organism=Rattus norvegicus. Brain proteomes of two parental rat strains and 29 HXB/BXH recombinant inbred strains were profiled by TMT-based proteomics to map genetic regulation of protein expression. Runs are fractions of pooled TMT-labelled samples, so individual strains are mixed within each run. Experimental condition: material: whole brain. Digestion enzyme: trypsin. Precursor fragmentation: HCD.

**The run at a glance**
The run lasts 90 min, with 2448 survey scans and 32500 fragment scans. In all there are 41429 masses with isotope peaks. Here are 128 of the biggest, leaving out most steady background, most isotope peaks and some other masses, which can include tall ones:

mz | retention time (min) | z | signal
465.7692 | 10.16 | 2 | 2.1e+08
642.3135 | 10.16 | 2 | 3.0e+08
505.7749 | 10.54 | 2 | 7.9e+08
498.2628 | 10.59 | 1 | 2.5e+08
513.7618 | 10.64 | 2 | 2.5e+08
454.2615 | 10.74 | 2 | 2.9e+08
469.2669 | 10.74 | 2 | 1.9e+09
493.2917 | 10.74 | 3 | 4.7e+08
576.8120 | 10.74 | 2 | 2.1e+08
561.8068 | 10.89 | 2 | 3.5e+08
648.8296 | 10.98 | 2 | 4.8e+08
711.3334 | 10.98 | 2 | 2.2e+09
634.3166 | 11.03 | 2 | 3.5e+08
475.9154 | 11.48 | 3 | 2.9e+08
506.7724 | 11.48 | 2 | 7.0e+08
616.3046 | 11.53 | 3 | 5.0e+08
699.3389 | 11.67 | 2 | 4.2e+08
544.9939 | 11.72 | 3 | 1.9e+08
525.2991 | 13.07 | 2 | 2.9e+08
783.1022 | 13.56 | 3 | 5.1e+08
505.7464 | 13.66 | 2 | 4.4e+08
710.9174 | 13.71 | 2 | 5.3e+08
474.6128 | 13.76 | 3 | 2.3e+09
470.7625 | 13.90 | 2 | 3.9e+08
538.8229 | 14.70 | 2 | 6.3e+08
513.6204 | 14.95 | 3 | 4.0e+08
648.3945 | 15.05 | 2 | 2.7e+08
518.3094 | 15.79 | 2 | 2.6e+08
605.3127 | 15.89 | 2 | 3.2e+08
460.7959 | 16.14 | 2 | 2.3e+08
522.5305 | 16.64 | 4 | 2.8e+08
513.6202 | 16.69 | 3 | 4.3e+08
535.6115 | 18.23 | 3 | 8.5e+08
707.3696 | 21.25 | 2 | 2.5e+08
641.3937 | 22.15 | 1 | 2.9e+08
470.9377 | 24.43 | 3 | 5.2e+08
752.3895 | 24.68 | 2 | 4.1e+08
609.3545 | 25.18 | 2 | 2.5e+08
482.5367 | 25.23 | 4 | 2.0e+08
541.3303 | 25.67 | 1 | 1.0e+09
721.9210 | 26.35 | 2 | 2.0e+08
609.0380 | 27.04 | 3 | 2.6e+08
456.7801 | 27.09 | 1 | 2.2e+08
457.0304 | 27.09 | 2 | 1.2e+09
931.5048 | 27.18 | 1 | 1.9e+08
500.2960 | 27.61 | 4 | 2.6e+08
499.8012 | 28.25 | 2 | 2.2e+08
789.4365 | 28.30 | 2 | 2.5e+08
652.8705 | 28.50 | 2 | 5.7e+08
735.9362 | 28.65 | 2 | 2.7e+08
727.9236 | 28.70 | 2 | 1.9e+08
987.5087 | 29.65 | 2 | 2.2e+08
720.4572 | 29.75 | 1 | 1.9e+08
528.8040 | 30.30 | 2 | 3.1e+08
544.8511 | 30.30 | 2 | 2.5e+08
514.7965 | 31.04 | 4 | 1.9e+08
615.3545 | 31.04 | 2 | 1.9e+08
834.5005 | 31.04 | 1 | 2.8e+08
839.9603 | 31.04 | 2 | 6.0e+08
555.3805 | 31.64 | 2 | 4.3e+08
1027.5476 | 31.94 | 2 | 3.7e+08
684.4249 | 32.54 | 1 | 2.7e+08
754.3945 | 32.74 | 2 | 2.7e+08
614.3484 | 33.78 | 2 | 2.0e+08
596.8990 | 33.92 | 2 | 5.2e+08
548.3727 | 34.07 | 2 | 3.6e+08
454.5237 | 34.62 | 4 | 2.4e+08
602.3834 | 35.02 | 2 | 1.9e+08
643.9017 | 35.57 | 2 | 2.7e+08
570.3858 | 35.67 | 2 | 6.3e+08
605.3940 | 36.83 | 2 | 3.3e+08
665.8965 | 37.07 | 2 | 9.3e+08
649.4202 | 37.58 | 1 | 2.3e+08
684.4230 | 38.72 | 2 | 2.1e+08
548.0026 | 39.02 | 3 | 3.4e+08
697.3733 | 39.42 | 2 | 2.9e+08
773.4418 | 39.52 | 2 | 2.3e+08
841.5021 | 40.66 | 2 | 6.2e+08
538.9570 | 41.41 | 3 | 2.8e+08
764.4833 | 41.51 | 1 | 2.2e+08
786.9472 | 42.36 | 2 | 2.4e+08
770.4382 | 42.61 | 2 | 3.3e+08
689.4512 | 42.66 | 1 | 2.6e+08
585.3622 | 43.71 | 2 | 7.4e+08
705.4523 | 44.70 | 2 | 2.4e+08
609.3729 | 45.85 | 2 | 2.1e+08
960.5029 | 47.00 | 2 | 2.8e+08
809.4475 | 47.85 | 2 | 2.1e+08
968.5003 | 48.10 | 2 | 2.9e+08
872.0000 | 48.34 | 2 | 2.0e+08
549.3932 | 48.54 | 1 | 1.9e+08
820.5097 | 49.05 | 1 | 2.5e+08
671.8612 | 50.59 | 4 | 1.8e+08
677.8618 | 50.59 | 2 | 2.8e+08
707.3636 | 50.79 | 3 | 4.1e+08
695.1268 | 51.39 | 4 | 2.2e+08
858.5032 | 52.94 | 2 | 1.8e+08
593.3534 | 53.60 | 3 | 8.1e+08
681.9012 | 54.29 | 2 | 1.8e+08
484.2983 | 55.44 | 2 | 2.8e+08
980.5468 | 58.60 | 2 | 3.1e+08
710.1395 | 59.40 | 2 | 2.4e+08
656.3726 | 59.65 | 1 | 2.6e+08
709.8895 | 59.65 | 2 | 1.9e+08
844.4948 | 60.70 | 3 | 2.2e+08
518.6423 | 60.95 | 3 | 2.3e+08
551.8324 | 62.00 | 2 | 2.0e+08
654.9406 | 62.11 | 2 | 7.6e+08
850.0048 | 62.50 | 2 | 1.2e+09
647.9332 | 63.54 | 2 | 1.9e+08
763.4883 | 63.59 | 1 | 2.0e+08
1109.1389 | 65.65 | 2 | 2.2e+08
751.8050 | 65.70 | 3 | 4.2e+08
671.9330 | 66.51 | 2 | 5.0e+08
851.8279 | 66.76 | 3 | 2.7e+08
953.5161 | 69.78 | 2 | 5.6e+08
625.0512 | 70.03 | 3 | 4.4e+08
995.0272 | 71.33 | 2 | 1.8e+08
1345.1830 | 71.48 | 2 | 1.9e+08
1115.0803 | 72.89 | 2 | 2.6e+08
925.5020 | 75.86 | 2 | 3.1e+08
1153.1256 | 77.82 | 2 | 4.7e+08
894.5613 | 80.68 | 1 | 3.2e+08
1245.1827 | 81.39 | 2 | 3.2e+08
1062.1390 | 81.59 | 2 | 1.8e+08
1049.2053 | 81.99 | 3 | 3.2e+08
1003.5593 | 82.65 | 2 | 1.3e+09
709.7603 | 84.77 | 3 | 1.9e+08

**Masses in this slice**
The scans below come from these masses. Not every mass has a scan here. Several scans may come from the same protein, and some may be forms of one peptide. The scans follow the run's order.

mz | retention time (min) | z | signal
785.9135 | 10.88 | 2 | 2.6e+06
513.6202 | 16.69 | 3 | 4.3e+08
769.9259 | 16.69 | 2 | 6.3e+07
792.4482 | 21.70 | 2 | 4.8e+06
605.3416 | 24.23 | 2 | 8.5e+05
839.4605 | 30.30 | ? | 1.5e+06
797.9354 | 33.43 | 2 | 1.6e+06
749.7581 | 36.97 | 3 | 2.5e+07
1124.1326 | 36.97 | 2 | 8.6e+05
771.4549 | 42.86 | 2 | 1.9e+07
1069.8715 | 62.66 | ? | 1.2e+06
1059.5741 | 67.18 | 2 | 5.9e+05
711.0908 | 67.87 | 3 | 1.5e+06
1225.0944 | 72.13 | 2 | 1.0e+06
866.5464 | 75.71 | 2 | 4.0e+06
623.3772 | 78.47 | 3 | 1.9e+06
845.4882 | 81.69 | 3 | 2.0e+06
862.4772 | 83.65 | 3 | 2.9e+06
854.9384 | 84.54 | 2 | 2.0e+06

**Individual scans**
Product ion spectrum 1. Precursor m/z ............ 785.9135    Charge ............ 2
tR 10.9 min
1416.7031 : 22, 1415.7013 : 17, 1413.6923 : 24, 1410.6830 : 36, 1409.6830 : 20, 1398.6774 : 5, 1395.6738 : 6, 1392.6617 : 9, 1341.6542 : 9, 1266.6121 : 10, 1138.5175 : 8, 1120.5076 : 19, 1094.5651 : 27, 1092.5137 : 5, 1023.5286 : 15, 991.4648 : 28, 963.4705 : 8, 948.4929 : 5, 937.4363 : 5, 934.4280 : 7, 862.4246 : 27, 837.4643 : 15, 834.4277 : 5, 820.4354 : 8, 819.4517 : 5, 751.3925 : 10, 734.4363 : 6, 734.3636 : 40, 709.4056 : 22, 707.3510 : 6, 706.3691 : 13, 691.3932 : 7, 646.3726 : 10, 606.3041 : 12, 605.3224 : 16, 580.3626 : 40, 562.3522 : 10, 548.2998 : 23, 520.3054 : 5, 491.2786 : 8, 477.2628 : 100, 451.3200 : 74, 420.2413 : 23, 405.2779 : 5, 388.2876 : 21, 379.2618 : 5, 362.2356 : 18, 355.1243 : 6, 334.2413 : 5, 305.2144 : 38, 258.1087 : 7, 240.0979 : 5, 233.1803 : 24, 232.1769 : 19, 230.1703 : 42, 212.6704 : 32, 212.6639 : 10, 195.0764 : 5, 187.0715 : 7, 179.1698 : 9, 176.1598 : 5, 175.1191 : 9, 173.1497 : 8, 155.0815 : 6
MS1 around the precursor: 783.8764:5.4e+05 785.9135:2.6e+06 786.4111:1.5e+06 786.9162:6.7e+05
Peptide: (tmtpro)-GDAGEQEEK(tmtpro)
Certainty: secure, 99%
Fragment ions:
mz,ion
451.32,y1
580.36,y2
709.41,y3
837.46,y4
1023.53,y6
1094.57,y7
362.24,b1
477.26,b2
548.30,b3
605.32,b4
734.36,b5
862.42,b6
991.46,b7
1120.51,b8
562.35,y2-H2O
691.39,y3-H2O
819.45,y4-H2O
820.44,y4-NH3
948.49,y5-H2O
334.24,a1
520.31,a3
706.37,a5
834.43,a6
963.47,a7
1092.51,a8
187.07,internal-DA
240.10,internal-EQ-H2O
258.11,internal-EQ
305.21,intact tag

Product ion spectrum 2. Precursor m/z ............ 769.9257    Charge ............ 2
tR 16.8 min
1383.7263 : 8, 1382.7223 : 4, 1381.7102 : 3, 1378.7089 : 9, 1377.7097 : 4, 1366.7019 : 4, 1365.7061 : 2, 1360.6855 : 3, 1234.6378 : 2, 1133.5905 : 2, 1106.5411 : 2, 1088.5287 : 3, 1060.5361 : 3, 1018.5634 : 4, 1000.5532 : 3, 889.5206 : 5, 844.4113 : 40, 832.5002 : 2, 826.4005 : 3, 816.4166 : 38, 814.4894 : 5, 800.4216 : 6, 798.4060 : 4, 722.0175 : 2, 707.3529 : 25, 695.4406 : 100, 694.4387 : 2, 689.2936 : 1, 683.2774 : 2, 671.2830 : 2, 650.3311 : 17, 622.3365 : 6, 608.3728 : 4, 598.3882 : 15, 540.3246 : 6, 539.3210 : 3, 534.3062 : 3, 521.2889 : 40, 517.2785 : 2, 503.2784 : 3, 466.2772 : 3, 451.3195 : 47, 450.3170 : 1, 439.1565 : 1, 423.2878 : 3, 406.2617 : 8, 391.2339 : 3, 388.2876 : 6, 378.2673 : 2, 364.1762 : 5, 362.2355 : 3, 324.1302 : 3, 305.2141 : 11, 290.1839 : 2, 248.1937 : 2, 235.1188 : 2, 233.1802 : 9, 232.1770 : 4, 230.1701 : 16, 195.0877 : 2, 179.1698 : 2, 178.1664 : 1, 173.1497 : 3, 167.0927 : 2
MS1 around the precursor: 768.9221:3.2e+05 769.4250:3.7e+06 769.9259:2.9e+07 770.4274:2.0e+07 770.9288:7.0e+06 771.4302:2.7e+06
Peptide: (tmtpro)-TDEGHPFK(tmtpro)
Certainty: secure, 99%
Fragment ions:
mz,ion
451.32,y1
598.39,y2
695.44,y3
832.50,y4
889.52,y5
1018.56,y6
1133.59,y7
406.26,b1
521.29,b2
650.33,b3
707.35,b4
844.41,b5
1088.53,b7
814.49,y4-H2O
1000.55,y6-H2O
503.28,b2-H2O
826.40,b5-H2O
378.27,a1
622.34,a3
816.42,a5
1060.54,a7
167.09,internal-GH-CO
195.09,internal-GH
235.12,internal-HP
324.13,internal-EGH
439.16,internal-DEGH
305.21,intact tag

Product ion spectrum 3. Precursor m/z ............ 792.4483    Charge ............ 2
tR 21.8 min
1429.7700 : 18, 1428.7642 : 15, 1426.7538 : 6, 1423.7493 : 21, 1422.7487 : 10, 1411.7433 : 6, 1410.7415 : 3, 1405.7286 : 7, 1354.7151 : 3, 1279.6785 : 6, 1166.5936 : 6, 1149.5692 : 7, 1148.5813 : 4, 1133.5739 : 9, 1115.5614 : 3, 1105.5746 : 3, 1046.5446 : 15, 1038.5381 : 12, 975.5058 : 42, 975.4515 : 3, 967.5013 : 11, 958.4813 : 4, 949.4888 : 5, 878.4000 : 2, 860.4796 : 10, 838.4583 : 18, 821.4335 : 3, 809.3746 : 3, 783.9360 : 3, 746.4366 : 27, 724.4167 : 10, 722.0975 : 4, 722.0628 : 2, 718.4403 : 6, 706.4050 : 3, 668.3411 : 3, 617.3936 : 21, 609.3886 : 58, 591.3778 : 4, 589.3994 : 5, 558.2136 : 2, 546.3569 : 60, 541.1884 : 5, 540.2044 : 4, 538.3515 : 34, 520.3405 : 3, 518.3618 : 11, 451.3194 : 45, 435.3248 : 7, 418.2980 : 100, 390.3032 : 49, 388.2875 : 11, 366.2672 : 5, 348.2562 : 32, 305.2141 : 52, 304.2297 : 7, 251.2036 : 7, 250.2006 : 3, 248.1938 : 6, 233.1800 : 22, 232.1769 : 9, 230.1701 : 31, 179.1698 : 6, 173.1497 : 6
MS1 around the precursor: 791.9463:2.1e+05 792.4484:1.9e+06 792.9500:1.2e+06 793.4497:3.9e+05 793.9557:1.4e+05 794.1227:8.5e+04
Peptide: (tmtpro)-LQAENDASK(tmtpro)
Certainty: secure, 99%
Fragment ions:
mz,ion
451.32,y1
538.35,y2
609.39,y3
724.42,y4
838.46,y5
967.50,y6
1038.54,y7
1166.59,y8
418.30,b1
546.36,b2
617.39,b3
746.44,b4
860.48,b5
975.51,b6
1046.54,b7
1133.57,b8
520.34,y2-H2O
591.38,y3-H2O
706.41,y4-H2O
821.43,y5-NH3
949.49,y6-H2O
1148.58,y8-H2O
1149.57,y8-NH3
958.48,b6-NH3
1115.56,b8-H2O
390.30,a1
518.36,a2
589.40,a3
718.44,a4
1105.57,a8
783.94,precursor-NH3^2+
305.21,intact tag

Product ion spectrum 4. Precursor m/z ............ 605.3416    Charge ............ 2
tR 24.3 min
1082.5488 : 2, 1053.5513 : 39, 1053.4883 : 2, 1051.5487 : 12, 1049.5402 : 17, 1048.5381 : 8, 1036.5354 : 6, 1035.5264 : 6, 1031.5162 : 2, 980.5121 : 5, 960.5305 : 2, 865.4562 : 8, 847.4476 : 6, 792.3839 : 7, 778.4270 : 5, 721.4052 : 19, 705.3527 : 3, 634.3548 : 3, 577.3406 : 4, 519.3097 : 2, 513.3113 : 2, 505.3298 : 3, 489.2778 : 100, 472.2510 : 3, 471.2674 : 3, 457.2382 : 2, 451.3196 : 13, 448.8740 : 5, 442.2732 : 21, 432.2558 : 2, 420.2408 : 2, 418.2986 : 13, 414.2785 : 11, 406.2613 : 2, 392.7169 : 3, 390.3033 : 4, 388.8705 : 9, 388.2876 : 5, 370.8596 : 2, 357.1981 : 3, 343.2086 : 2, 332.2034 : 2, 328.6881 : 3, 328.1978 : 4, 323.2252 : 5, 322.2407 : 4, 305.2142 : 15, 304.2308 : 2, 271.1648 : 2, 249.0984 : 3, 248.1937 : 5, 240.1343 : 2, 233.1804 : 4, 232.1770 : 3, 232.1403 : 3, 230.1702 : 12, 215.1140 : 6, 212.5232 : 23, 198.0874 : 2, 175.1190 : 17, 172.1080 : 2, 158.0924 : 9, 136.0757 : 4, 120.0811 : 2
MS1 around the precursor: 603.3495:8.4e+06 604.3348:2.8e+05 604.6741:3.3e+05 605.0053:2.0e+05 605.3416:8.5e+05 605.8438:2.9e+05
Peptide: (tmtpro)-LSTDGSLGR
Certainty: secure, 99%
Fragment ions:
mz,ion
175.12,y1
232.14,y2
432.26,y4
489.28,y5
705.35,y7
792.38,y8
418.30,b1
505.33,b2
721.41,b4
778.43,b5
865.46,b6
158.09,y1-NH3
215.11,y2-NH3
328.20,y3-NH3
471.27,y5-H2O
472.25,y5-NH3
847.45,b6-H2O
960.53,b7-H2O
390.30,a1
305.21,intact tag

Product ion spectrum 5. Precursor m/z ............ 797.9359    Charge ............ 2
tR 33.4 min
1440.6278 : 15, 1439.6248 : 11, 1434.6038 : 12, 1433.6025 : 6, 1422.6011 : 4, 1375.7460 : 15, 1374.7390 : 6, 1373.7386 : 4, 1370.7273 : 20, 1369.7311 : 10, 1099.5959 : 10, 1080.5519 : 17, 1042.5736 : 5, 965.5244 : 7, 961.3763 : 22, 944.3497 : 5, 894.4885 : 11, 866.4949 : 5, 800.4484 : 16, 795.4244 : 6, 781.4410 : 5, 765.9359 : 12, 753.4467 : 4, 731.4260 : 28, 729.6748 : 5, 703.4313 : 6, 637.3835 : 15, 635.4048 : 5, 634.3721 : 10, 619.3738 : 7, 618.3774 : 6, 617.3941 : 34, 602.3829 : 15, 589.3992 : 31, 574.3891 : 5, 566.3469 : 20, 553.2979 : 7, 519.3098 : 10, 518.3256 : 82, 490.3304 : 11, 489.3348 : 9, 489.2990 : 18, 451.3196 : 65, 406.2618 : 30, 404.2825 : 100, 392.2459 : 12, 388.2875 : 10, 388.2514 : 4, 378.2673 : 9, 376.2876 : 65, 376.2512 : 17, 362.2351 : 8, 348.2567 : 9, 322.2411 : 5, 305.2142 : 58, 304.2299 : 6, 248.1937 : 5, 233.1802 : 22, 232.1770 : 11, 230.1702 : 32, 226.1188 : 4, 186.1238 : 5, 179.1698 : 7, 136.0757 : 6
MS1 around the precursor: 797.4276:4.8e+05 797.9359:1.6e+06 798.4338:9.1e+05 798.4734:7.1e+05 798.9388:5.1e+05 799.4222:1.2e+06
Peptide: (tmtpro)-TM(ox)LEYADK(tmtpro)
Certainty: secure, 99%
Fragment ions:
mz,ion
451.32,y1
566.35,y2
637.38,y3
800.45,y4
1042.57,y6
406.26,b1
553.30,b2
795.42,b4
619.37,y3-H2O
489.30,b2-CH4SO
602.38,b3-CH4SO
731.43,b4-CH4SO
894.49,b5-CH4SO
965.52,b6-CH4SO
1080.55,b7-CH4SO
378.27,a1
765.94,precursor-CH4SO^2+
136.08,imm. Y
305.21,intact tag

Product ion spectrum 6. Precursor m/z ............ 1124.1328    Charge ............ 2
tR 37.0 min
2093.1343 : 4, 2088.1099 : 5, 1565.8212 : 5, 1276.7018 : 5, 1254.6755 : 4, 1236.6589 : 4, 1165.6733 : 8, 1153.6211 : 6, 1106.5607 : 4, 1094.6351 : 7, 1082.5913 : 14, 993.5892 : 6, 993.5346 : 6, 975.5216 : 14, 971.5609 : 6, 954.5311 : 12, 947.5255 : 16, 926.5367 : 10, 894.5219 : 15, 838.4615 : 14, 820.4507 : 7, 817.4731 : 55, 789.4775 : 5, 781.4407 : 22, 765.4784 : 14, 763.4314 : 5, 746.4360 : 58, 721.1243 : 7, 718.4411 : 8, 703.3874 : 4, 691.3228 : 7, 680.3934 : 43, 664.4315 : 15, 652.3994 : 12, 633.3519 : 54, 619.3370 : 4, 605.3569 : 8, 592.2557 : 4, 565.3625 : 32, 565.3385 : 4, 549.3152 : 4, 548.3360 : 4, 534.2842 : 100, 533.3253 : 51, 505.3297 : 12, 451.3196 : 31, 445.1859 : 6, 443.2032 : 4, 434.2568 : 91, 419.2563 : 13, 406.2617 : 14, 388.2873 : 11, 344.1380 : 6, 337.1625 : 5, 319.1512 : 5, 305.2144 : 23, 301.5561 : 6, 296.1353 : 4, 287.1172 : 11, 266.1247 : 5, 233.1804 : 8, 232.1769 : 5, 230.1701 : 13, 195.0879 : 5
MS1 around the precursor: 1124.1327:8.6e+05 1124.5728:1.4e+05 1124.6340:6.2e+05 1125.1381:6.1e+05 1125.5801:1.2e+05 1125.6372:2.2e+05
Peptide: (tmtpro)-NDVLAHQATVETVNK(tmtpro)
Certainty: secure, 99%
Fragment ions:
mz,ion
451.32,y1
565.36,y2
664.43,y3
765.48,y4
894.52,y5
993.59,y6
1094.64,y7
1165.67,y8
419.26,b1
534.28,b2
633.35,b3
746.44,b4
817.47,b5
954.53,b6
1082.59,b7
1153.62,b8
1254.68,b9
548.34,y2-NH3
1276.70,y9-NH3
1236.66,b9-H2O
1565.82,b12-H2O
605.36,a3
718.44,a4
789.48,a5
926.54,a6
266.12,internal-HQ
337.16,internal-AHQ
305.21,intact tag

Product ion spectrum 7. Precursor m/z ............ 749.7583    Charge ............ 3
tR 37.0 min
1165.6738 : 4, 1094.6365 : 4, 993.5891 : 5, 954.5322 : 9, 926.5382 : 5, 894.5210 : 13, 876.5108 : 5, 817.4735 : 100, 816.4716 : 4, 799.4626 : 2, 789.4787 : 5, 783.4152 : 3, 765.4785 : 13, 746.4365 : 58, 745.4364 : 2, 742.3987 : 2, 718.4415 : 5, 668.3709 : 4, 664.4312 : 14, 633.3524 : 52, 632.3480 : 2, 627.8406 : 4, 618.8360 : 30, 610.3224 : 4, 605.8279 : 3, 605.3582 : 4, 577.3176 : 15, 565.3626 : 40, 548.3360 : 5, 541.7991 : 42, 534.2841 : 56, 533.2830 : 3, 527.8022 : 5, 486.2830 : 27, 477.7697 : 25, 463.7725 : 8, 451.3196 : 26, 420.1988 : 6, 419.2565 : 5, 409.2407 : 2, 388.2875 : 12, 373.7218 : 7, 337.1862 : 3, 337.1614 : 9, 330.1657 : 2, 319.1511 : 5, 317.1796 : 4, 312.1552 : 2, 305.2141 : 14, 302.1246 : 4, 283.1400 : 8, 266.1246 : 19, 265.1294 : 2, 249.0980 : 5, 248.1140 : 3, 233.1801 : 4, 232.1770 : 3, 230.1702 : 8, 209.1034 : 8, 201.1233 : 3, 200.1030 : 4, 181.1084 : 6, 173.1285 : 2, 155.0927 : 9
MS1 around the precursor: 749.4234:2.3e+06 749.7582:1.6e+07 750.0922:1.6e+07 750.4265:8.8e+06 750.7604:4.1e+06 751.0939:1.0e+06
Same neutral mass as scan 6, in a different charge state and at about the same time. Recurring here: that scan's y1, y2, y3, y4, y5, y6, y7 and y8.
Peptide: (tmtpro)-NDVLAHQATVETVNK(tmtpro)
Certainty: secure, 99%
Fragment ions:
mz,ion
451.32,y1
565.36,y2
664.43,y3
765.48,y4
894.52,y5
993.59,y6
1094.64,y7
1165.67,y8
419.26,b1
534.28,b2
633.35,b3
746.44,b4
817.47,b5
954.53,b6
477.77,b6^2+
541.80,b7^2+
577.32,b8^2+
627.84,b9^2+
548.34,y2-NH3
876.51,y5-H2O
799.46,b5-H2O
533.28,b7-NH3^2+
618.84,b9-H2O^2+
668.37,b10-H2O^2+
783.42,b12-H2O^2+
605.36,a3
718.44,a4
789.48,a5
926.54,a6
173.13,internal-TV-CO
181.11,internal-AH-CO
200.10,internal-QA
201.12,internal-TV
209.10,internal-AH
266.12,internal-HQ
312.16,internal-TVE-H2O
330.17,internal-TVE
337.16,internal-AHQ
305.21,intact tag

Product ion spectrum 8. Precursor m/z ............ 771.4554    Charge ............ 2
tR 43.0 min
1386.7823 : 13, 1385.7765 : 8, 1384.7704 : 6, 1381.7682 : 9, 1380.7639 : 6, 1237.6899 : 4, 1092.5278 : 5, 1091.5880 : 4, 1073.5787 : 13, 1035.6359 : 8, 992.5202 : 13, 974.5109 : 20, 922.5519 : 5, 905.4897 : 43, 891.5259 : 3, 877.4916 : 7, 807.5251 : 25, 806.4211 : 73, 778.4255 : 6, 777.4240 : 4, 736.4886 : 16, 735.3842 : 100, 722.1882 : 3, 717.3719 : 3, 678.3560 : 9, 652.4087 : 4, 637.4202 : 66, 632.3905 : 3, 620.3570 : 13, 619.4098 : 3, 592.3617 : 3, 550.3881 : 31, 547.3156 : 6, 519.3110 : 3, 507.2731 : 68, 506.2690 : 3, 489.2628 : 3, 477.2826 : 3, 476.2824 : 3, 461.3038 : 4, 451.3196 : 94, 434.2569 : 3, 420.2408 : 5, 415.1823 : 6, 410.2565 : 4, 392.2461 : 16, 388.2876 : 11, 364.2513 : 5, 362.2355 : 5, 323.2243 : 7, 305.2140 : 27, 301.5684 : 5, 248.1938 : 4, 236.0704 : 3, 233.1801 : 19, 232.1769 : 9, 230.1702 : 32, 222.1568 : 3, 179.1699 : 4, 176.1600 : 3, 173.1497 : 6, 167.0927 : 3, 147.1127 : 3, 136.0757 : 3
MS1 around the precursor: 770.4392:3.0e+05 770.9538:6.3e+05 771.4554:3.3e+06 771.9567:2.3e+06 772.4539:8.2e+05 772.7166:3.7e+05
Peptide: (tmtpro)-SDLDAVSVK(tmtpro)
Certainty: secure, 99%
Fragment ions:
mz,ion
451.32,y1
550.39,y2
637.42,y3
736.49,y4
807.53,y5
922.55,y6
1035.64,y7
392.25,b1
507.27,b2
620.36,b3
735.38,b4
806.42,b5
905.49,b6
992.52,b7
1091.59,b8
619.41,y3-H2O
489.26,b2-H2O
717.37,b4-H2O
974.51,b7-H2O
1073.58,b8-H2O
364.25,a1
592.36,a3
778.43,a5
877.49,a6
415.18,internal-DLDA
305.21,intact tag

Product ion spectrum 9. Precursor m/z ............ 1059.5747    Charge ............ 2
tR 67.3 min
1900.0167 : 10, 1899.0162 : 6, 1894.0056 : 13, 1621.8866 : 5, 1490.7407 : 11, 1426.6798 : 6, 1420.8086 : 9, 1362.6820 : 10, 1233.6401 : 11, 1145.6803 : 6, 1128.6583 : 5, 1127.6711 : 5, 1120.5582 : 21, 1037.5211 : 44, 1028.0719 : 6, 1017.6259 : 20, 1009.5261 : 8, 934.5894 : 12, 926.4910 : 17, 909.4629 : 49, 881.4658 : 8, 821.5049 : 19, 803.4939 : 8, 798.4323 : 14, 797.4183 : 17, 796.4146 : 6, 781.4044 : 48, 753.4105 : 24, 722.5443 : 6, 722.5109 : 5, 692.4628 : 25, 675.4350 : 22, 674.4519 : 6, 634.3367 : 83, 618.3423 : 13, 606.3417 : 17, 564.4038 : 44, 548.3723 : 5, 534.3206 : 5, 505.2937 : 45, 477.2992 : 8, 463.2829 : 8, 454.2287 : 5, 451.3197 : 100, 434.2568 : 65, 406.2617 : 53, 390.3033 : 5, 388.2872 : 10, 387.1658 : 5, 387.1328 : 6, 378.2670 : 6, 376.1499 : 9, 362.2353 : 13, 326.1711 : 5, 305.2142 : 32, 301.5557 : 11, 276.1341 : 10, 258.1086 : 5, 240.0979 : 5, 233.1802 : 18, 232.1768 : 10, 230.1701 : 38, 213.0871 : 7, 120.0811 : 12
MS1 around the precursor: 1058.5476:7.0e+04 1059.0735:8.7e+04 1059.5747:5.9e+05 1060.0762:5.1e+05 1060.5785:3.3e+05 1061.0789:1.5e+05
Peptide: (tmtpro)-EAEFQQM(ox)LEQLK(tmtpro)
Certainty: secure, 99%
Fragment ions:
mz,ion
451.32,y1
564.40,y2
692.46,y3
821.50,y4
934.59,y5
434.26,b1
505.29,b2
634.34,b3
781.40,b4
909.46,b5
1037.52,b6
1426.68,b9
674.45,y3-H2O
675.44,y3-NH3
803.49,y4-H2O
1017.63,y6-CH4SO
1145.68,y7-CH4SO
1420.81,y9-CH4SO
1120.56,b7-CH4SO
1233.64,b8-CH4SO
1362.68,b9-CH4SO
1490.74,b10-CH4SO
406.26,a1
477.30,a2
606.34,a3
753.41,a4
881.47,a5
1009.53,a6
240.10,internal-EQ-H2O
258.11,internal-EQ
276.13,internal-FQ
120.08,imm. F
305.21,intact tag

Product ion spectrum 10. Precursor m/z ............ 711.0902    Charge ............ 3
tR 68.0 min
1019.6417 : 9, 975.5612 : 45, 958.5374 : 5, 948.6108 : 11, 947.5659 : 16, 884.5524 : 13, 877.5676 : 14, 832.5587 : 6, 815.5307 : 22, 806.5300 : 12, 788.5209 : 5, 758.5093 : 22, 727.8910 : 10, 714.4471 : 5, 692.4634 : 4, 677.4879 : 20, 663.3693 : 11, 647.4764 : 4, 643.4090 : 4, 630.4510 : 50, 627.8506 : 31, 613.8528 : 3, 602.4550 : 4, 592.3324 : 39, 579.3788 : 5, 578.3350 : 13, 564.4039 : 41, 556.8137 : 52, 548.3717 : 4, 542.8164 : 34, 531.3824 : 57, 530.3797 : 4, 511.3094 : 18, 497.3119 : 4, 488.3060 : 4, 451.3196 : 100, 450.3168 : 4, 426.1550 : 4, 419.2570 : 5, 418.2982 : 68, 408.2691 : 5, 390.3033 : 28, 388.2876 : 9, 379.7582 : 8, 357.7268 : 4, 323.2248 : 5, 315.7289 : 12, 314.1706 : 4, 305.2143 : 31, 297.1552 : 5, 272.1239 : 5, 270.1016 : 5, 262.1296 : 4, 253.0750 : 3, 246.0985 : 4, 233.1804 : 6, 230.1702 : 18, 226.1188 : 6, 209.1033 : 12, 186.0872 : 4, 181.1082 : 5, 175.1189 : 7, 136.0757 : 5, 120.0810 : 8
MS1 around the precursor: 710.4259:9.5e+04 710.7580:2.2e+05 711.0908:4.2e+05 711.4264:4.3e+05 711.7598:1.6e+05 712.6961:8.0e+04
Peptide: (tmtpro)-ILVQGC(cam)HAAAELIK(tmtpro)
Certainty: secure, 99%
Fragment ions:
mz,ion
451.32,y1
564.40,y2
677.49,y3
806.53,y4
877.57,y5
948.61,y6
1019.64,y7
418.30,b1
531.38,b2
630.45,b3
758.51,b4
815.53,b5
975.56,b6
556.81,b7^2+
592.33,b8^2+
627.85,b9^2+
663.37,b10^2+
727.89,b11^2+
788.52,y4-H2O
958.54,b6-NH3
390.30,a1
602.46,a3
947.57,a6
181.11,internal-HA-CO
186.09,internal-QG
209.10,internal-HA
272.12,internal-AAE
314.17,internal-AEL
426.16,internal-GC(cam)HA
305.21,intact tag

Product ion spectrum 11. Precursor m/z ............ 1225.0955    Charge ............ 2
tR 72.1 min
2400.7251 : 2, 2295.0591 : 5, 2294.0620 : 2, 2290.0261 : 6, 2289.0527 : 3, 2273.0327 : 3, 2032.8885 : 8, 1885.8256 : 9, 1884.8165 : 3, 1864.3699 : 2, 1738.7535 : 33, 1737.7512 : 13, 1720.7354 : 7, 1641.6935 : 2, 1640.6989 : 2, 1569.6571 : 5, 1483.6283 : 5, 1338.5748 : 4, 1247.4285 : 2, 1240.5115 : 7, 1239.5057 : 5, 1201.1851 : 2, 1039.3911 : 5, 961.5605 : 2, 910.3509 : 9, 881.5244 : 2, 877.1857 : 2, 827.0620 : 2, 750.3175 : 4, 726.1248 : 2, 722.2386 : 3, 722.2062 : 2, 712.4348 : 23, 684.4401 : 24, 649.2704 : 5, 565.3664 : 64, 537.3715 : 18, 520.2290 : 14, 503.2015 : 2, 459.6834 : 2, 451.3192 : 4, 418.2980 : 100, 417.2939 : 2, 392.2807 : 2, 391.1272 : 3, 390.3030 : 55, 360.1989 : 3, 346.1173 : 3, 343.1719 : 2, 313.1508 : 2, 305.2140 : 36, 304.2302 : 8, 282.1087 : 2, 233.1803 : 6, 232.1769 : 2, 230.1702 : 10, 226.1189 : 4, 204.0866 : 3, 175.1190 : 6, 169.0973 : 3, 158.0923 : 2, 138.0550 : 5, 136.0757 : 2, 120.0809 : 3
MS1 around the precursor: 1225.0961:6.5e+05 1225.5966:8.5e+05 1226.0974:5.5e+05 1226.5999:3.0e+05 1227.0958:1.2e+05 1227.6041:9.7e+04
Peptide: (tmtpro)-LFFPASGSVSIEC(cam)TEC(cam)GQR
Certainty: secure, 99%
Fragment ions:
mz,ion
175.12,y1
360.20,y3
520.23,y4
649.27,y5
750.32,y6
910.35,y7
1039.39,y8
1239.51,y10
1338.57,y11
1569.66,y14
1640.70,y15
1737.75,y16
1884.82,y17
418.30,b1
565.37,b2
712.43,b3
158.09,y1-NH3
343.17,y3-NH3
503.20,y4-NH3
1720.74,y16-NH3
390.30,a1
537.37,a2
684.44,a3
169.10,internal-PA
313.15,internal-PASG
346.12,internal-C(cam)GQ
391.13,internal-EC(cam)T
120.08,imm. F
305.21,intact tag
1240.51,y10 13C
1641.69,y15 13C

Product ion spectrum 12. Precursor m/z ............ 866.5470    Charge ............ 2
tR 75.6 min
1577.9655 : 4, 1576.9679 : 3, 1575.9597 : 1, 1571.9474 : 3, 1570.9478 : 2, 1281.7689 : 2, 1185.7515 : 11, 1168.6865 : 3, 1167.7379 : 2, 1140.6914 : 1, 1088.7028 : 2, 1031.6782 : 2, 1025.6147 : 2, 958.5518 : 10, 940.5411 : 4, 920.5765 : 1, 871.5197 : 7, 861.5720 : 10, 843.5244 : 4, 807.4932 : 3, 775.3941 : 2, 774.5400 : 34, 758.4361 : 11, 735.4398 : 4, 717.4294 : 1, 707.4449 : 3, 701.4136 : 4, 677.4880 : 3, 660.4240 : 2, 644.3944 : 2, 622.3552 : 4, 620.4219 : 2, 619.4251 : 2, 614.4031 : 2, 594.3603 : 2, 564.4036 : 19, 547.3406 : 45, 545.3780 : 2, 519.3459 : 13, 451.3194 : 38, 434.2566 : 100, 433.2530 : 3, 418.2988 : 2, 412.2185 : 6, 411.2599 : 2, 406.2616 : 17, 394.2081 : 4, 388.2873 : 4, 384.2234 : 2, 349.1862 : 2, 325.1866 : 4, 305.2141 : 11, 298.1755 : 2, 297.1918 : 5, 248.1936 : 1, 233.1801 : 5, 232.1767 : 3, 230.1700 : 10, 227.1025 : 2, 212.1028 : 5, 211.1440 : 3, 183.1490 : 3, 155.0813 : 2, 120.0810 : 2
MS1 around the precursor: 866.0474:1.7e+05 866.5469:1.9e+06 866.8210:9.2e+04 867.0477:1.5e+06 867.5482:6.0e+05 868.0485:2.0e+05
Peptide: (tmtpro)-ELPGGLSPLLK(tmtpro)
Certainty: secure, 99%
Fragment ions:
mz,ion
451.32,y1
564.40,y2
677.49,y3
774.54,y4
861.57,y5
1031.68,y7
1088.70,y8
1185.75,y9
434.26,b1
547.34,b2
644.39,b3
701.41,b4
758.44,b5
871.52,b6
958.55,b7
1168.69,b9
1281.77,b10
1167.74,y9-H2O
940.54,b7-H2O
406.26,a1
519.35,a2
843.52,a6
1140.69,a9
155.08,internal-PG
183.15,internal-LP-CO
211.14,internal-LP
212.10,internal-PGG
298.18,internal-LSP
325.19,internal-LPGG
411.26,internal-LSPL
412.22,internal-PGGLS
305.21,intact tag

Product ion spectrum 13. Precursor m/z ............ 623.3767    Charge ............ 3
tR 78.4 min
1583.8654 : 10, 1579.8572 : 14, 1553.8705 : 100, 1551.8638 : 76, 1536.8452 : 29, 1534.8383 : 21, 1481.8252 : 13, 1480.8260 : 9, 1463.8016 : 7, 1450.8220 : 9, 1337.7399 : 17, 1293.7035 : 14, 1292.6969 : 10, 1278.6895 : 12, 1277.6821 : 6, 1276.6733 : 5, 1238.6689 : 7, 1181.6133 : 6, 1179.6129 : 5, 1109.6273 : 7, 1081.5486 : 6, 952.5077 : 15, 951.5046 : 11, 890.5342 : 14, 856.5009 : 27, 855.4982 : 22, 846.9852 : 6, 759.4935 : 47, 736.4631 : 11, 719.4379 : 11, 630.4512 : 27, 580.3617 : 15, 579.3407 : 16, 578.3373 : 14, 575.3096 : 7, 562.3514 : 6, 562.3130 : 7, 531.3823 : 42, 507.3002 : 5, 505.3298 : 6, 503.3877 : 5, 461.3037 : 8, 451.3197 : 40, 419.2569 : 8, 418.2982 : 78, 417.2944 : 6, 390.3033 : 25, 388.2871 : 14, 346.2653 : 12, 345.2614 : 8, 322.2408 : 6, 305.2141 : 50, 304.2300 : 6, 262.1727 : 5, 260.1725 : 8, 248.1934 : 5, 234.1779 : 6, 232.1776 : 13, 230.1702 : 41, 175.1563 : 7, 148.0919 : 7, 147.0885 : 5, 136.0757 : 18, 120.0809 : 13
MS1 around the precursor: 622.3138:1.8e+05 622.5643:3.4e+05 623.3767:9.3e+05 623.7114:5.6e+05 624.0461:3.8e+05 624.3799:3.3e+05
Peptide: (tmtpro)-LIVEMLEREK(tmtpro)
Certainty: secure, 99%
Fragment ions:
mz,ion
451.32,y1
580.36,y2
736.46,y3
1109.63,y6
1238.67,y7
1337.74,y8
1450.82,y9
418.30,b1
531.38,b2
630.45,b3
759.49,b4
890.53,b5
562.35,y2-H2O
719.44,y3-NH3
390.30,a1
503.39,a2
305.21,intact tag

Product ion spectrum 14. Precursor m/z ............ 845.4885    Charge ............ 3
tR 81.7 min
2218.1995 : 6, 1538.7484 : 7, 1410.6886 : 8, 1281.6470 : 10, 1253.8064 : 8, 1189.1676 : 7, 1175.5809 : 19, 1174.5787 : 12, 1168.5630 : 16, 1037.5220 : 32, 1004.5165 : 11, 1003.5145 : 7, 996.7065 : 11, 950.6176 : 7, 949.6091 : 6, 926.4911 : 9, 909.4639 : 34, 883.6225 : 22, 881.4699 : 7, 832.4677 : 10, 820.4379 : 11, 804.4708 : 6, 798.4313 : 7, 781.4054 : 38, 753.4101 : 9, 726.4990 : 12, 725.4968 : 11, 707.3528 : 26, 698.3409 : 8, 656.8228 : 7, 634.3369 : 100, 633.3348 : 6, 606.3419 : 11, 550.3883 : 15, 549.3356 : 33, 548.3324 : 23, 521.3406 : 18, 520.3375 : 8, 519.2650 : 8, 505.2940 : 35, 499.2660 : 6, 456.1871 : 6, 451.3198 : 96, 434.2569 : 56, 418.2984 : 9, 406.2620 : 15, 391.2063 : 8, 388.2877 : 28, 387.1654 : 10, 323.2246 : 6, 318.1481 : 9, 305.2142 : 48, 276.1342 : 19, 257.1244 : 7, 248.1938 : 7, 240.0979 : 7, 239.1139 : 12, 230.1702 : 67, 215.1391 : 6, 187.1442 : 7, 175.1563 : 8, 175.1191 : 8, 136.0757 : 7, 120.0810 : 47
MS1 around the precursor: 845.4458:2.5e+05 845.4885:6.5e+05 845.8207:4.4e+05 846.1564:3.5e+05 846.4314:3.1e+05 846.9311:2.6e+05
Compared with scan 9, the neutral mass is about 416.31 Da heavier. The peaks in common include that scan's b1, b2, b3, b4, b5, b6 and y1.
Peptide: (tmtpro)-EAEFQQMLEQLK(tmtpro)K(tmtpro)
Certainty: secure, 99%
Fragment ions:
mz,ion
451.32,y1
883.62,y2
996.71,y3
1253.81,y5
434.26,b1
505.29,b2
634.34,b3
781.41,b4
909.46,b5
1037.52,b6
1168.56,b7
1281.65,b8
1410.69,b9
1538.75,b10
406.26,a1
606.34,a3
753.41,a4
881.47,a5
257.12,internal-QQ
276.13,internal-FQ
120.08,imm. F
305.21,intact tag

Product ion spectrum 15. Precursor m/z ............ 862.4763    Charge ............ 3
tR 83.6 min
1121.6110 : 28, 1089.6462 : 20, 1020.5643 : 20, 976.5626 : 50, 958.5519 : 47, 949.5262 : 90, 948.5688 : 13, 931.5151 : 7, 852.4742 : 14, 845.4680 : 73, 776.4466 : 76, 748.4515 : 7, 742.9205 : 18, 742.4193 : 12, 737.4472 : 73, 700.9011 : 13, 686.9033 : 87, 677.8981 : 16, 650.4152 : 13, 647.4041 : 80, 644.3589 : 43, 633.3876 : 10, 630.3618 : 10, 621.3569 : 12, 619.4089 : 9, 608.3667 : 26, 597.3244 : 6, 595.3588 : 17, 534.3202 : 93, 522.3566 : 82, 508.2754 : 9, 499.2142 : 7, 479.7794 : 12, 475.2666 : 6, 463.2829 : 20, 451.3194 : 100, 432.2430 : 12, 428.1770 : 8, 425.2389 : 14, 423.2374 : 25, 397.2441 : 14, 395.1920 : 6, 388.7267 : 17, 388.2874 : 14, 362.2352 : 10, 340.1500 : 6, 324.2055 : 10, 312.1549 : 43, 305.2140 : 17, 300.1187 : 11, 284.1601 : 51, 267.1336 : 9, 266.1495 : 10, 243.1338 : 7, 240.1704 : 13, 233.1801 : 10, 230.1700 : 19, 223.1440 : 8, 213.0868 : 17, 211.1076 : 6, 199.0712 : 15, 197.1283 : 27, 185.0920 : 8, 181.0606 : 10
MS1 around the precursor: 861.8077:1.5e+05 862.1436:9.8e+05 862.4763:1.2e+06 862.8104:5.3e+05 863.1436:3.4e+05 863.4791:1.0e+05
Peptide: (tmtpro)-GTALESLIM(ox)DITAPDSQAK(tmtpro)
Certainty: probable, 90%
Fragment ions:
mz,ion
451.32,y1
522.36,y2
650.42,y3
737.45,y4
852.47,y5
949.53,y6
475.27,y6^2+
1020.56,y7
1121.61,y8
362.24,b1
463.28,b2
534.32,b3
647.40,b4
776.45,b5
976.56,b7
1089.65,b8
633.39,y3-NH3
931.52,y6-H2O
845.47,b6-H2O
958.55,b7-H2O
619.41,a4
748.45,a5
948.57,a7
185.09,internal-PD-CO
213.09,internal-PD
243.13,internal-LE
300.12,internal-PDS
428.18,internal-PDSQ
499.21,internal-PDSQA
305.21,intact tag

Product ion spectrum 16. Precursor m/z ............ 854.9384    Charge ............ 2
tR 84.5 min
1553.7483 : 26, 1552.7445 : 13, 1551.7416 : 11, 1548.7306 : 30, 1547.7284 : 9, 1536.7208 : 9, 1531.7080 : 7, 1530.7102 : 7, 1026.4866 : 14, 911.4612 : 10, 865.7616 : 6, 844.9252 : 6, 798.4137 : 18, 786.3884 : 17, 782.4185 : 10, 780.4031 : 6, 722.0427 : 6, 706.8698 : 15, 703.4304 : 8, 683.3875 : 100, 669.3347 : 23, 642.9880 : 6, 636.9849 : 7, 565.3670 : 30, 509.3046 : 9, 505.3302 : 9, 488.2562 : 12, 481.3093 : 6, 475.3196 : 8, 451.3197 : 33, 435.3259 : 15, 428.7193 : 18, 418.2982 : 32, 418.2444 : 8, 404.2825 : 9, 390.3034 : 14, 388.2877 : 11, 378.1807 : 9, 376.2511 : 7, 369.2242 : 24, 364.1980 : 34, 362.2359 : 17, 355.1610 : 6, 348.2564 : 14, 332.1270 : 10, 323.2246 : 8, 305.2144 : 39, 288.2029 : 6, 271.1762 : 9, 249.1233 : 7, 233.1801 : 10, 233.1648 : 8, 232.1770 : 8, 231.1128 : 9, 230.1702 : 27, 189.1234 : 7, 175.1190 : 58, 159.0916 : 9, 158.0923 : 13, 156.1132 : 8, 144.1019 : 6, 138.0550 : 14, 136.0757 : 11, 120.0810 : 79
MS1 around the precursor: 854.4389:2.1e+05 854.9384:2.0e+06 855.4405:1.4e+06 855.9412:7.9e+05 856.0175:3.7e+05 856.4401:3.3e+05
Peptide: (tmtpro)-GFC(cam)LEDFTFLR
Certainty: secure, 99%
Fragment ions:
mz,ion
175.12,y1
288.20,y2
683.39,y5
798.41,y6
362.24,b1
509.30,b2
669.33,b3
782.42,b4
911.46,b5
1026.49,b6
158.09,y1-NH3
271.18,y2-NH3
418.24,y3-NH3
780.40,y6-H2O
481.31,a2
120.08,imm. F
305.21,intact tag

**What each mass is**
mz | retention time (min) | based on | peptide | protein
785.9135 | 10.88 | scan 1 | (tmtpro)-GDAGEQEEK(tmtpro) | SBF1/SBF2 domain-containing protein (A6IZL7)
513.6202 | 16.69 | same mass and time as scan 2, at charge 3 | (tmtpro)-TDEGHPFK(tmtpro) | Rtn1
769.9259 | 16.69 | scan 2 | (tmtpro)-TDEGHPFK(tmtpro) | Rtn1
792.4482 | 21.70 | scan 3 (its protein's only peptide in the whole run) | (tmtpro)-LQAENDASK(tmtpro) | Kif5b (rests on one peptide)
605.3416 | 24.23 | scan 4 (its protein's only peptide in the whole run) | (tmtpro)-LSTDGSLGR | Rin1 (rests on one peptide)
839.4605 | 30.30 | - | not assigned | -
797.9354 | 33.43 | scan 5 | (tmtpro)-TM(ox)LEYADK(tmtpro) | Scn1a (or a close relative)
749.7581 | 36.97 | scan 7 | (tmtpro)-NDVLAHQATVETVNK(tmtpro) | Macf1
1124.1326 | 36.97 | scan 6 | (tmtpro)-NDVLAHQATVETVNK(tmtpro) | Macf1
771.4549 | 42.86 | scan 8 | (tmtpro)-SDLDAVSVK(tmtpro) | Macf1
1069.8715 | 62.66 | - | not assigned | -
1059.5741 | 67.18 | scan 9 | (tmtpro)-EAEFQQM(ox)LEQLK(tmtpro) | Scn1a (or a close relative)
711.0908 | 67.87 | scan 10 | (tmtpro)-ILVQGC(cam)HAAAELIK(tmtpro) | Sntb2
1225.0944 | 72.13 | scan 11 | (tmtpro)-LFFPASGSVSIEC(cam)TEC(cam)GQR | Vcpip1
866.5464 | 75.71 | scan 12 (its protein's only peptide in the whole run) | (tmtpro)-ELPGGLSPLLK(tmtpro) | Cdc42ep2 (rests on one peptide)
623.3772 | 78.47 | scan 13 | (tmtpro)-LIVEMLEREK(tmtpro) | Macf1
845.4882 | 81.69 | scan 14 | (tmtpro)-EAEFQQMLEQLK(tmtpro)K(tmtpro) | Scn1a (or a close relative)
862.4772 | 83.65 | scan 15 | (tmtpro)-GTALESLIM(ox)DITAPDSQAK(tmtpro) | Macf1
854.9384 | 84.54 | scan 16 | (tmtpro)-GFC(cam)LEDFTFLR | Scn1a (or a close relative)

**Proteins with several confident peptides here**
- Scans 5, 9, 14 and 16: 4 peptides of Sodium channel protein type 1 subunit alpha (Scn1a, P04774). These scans cover residues 177-187, 441-453 and 1250-1257 of its 2009 residues. Each could also come from a close relative.
- Scans 6, 7, 8, 13 and 15: 4 peptides of Microtubule-actin cross-linking factor 1 (Macf1, D3ZHV2). These scans cover residues 408-417, 1106-1114, 2323-2341 and 4313-4327 of its 5430 residues.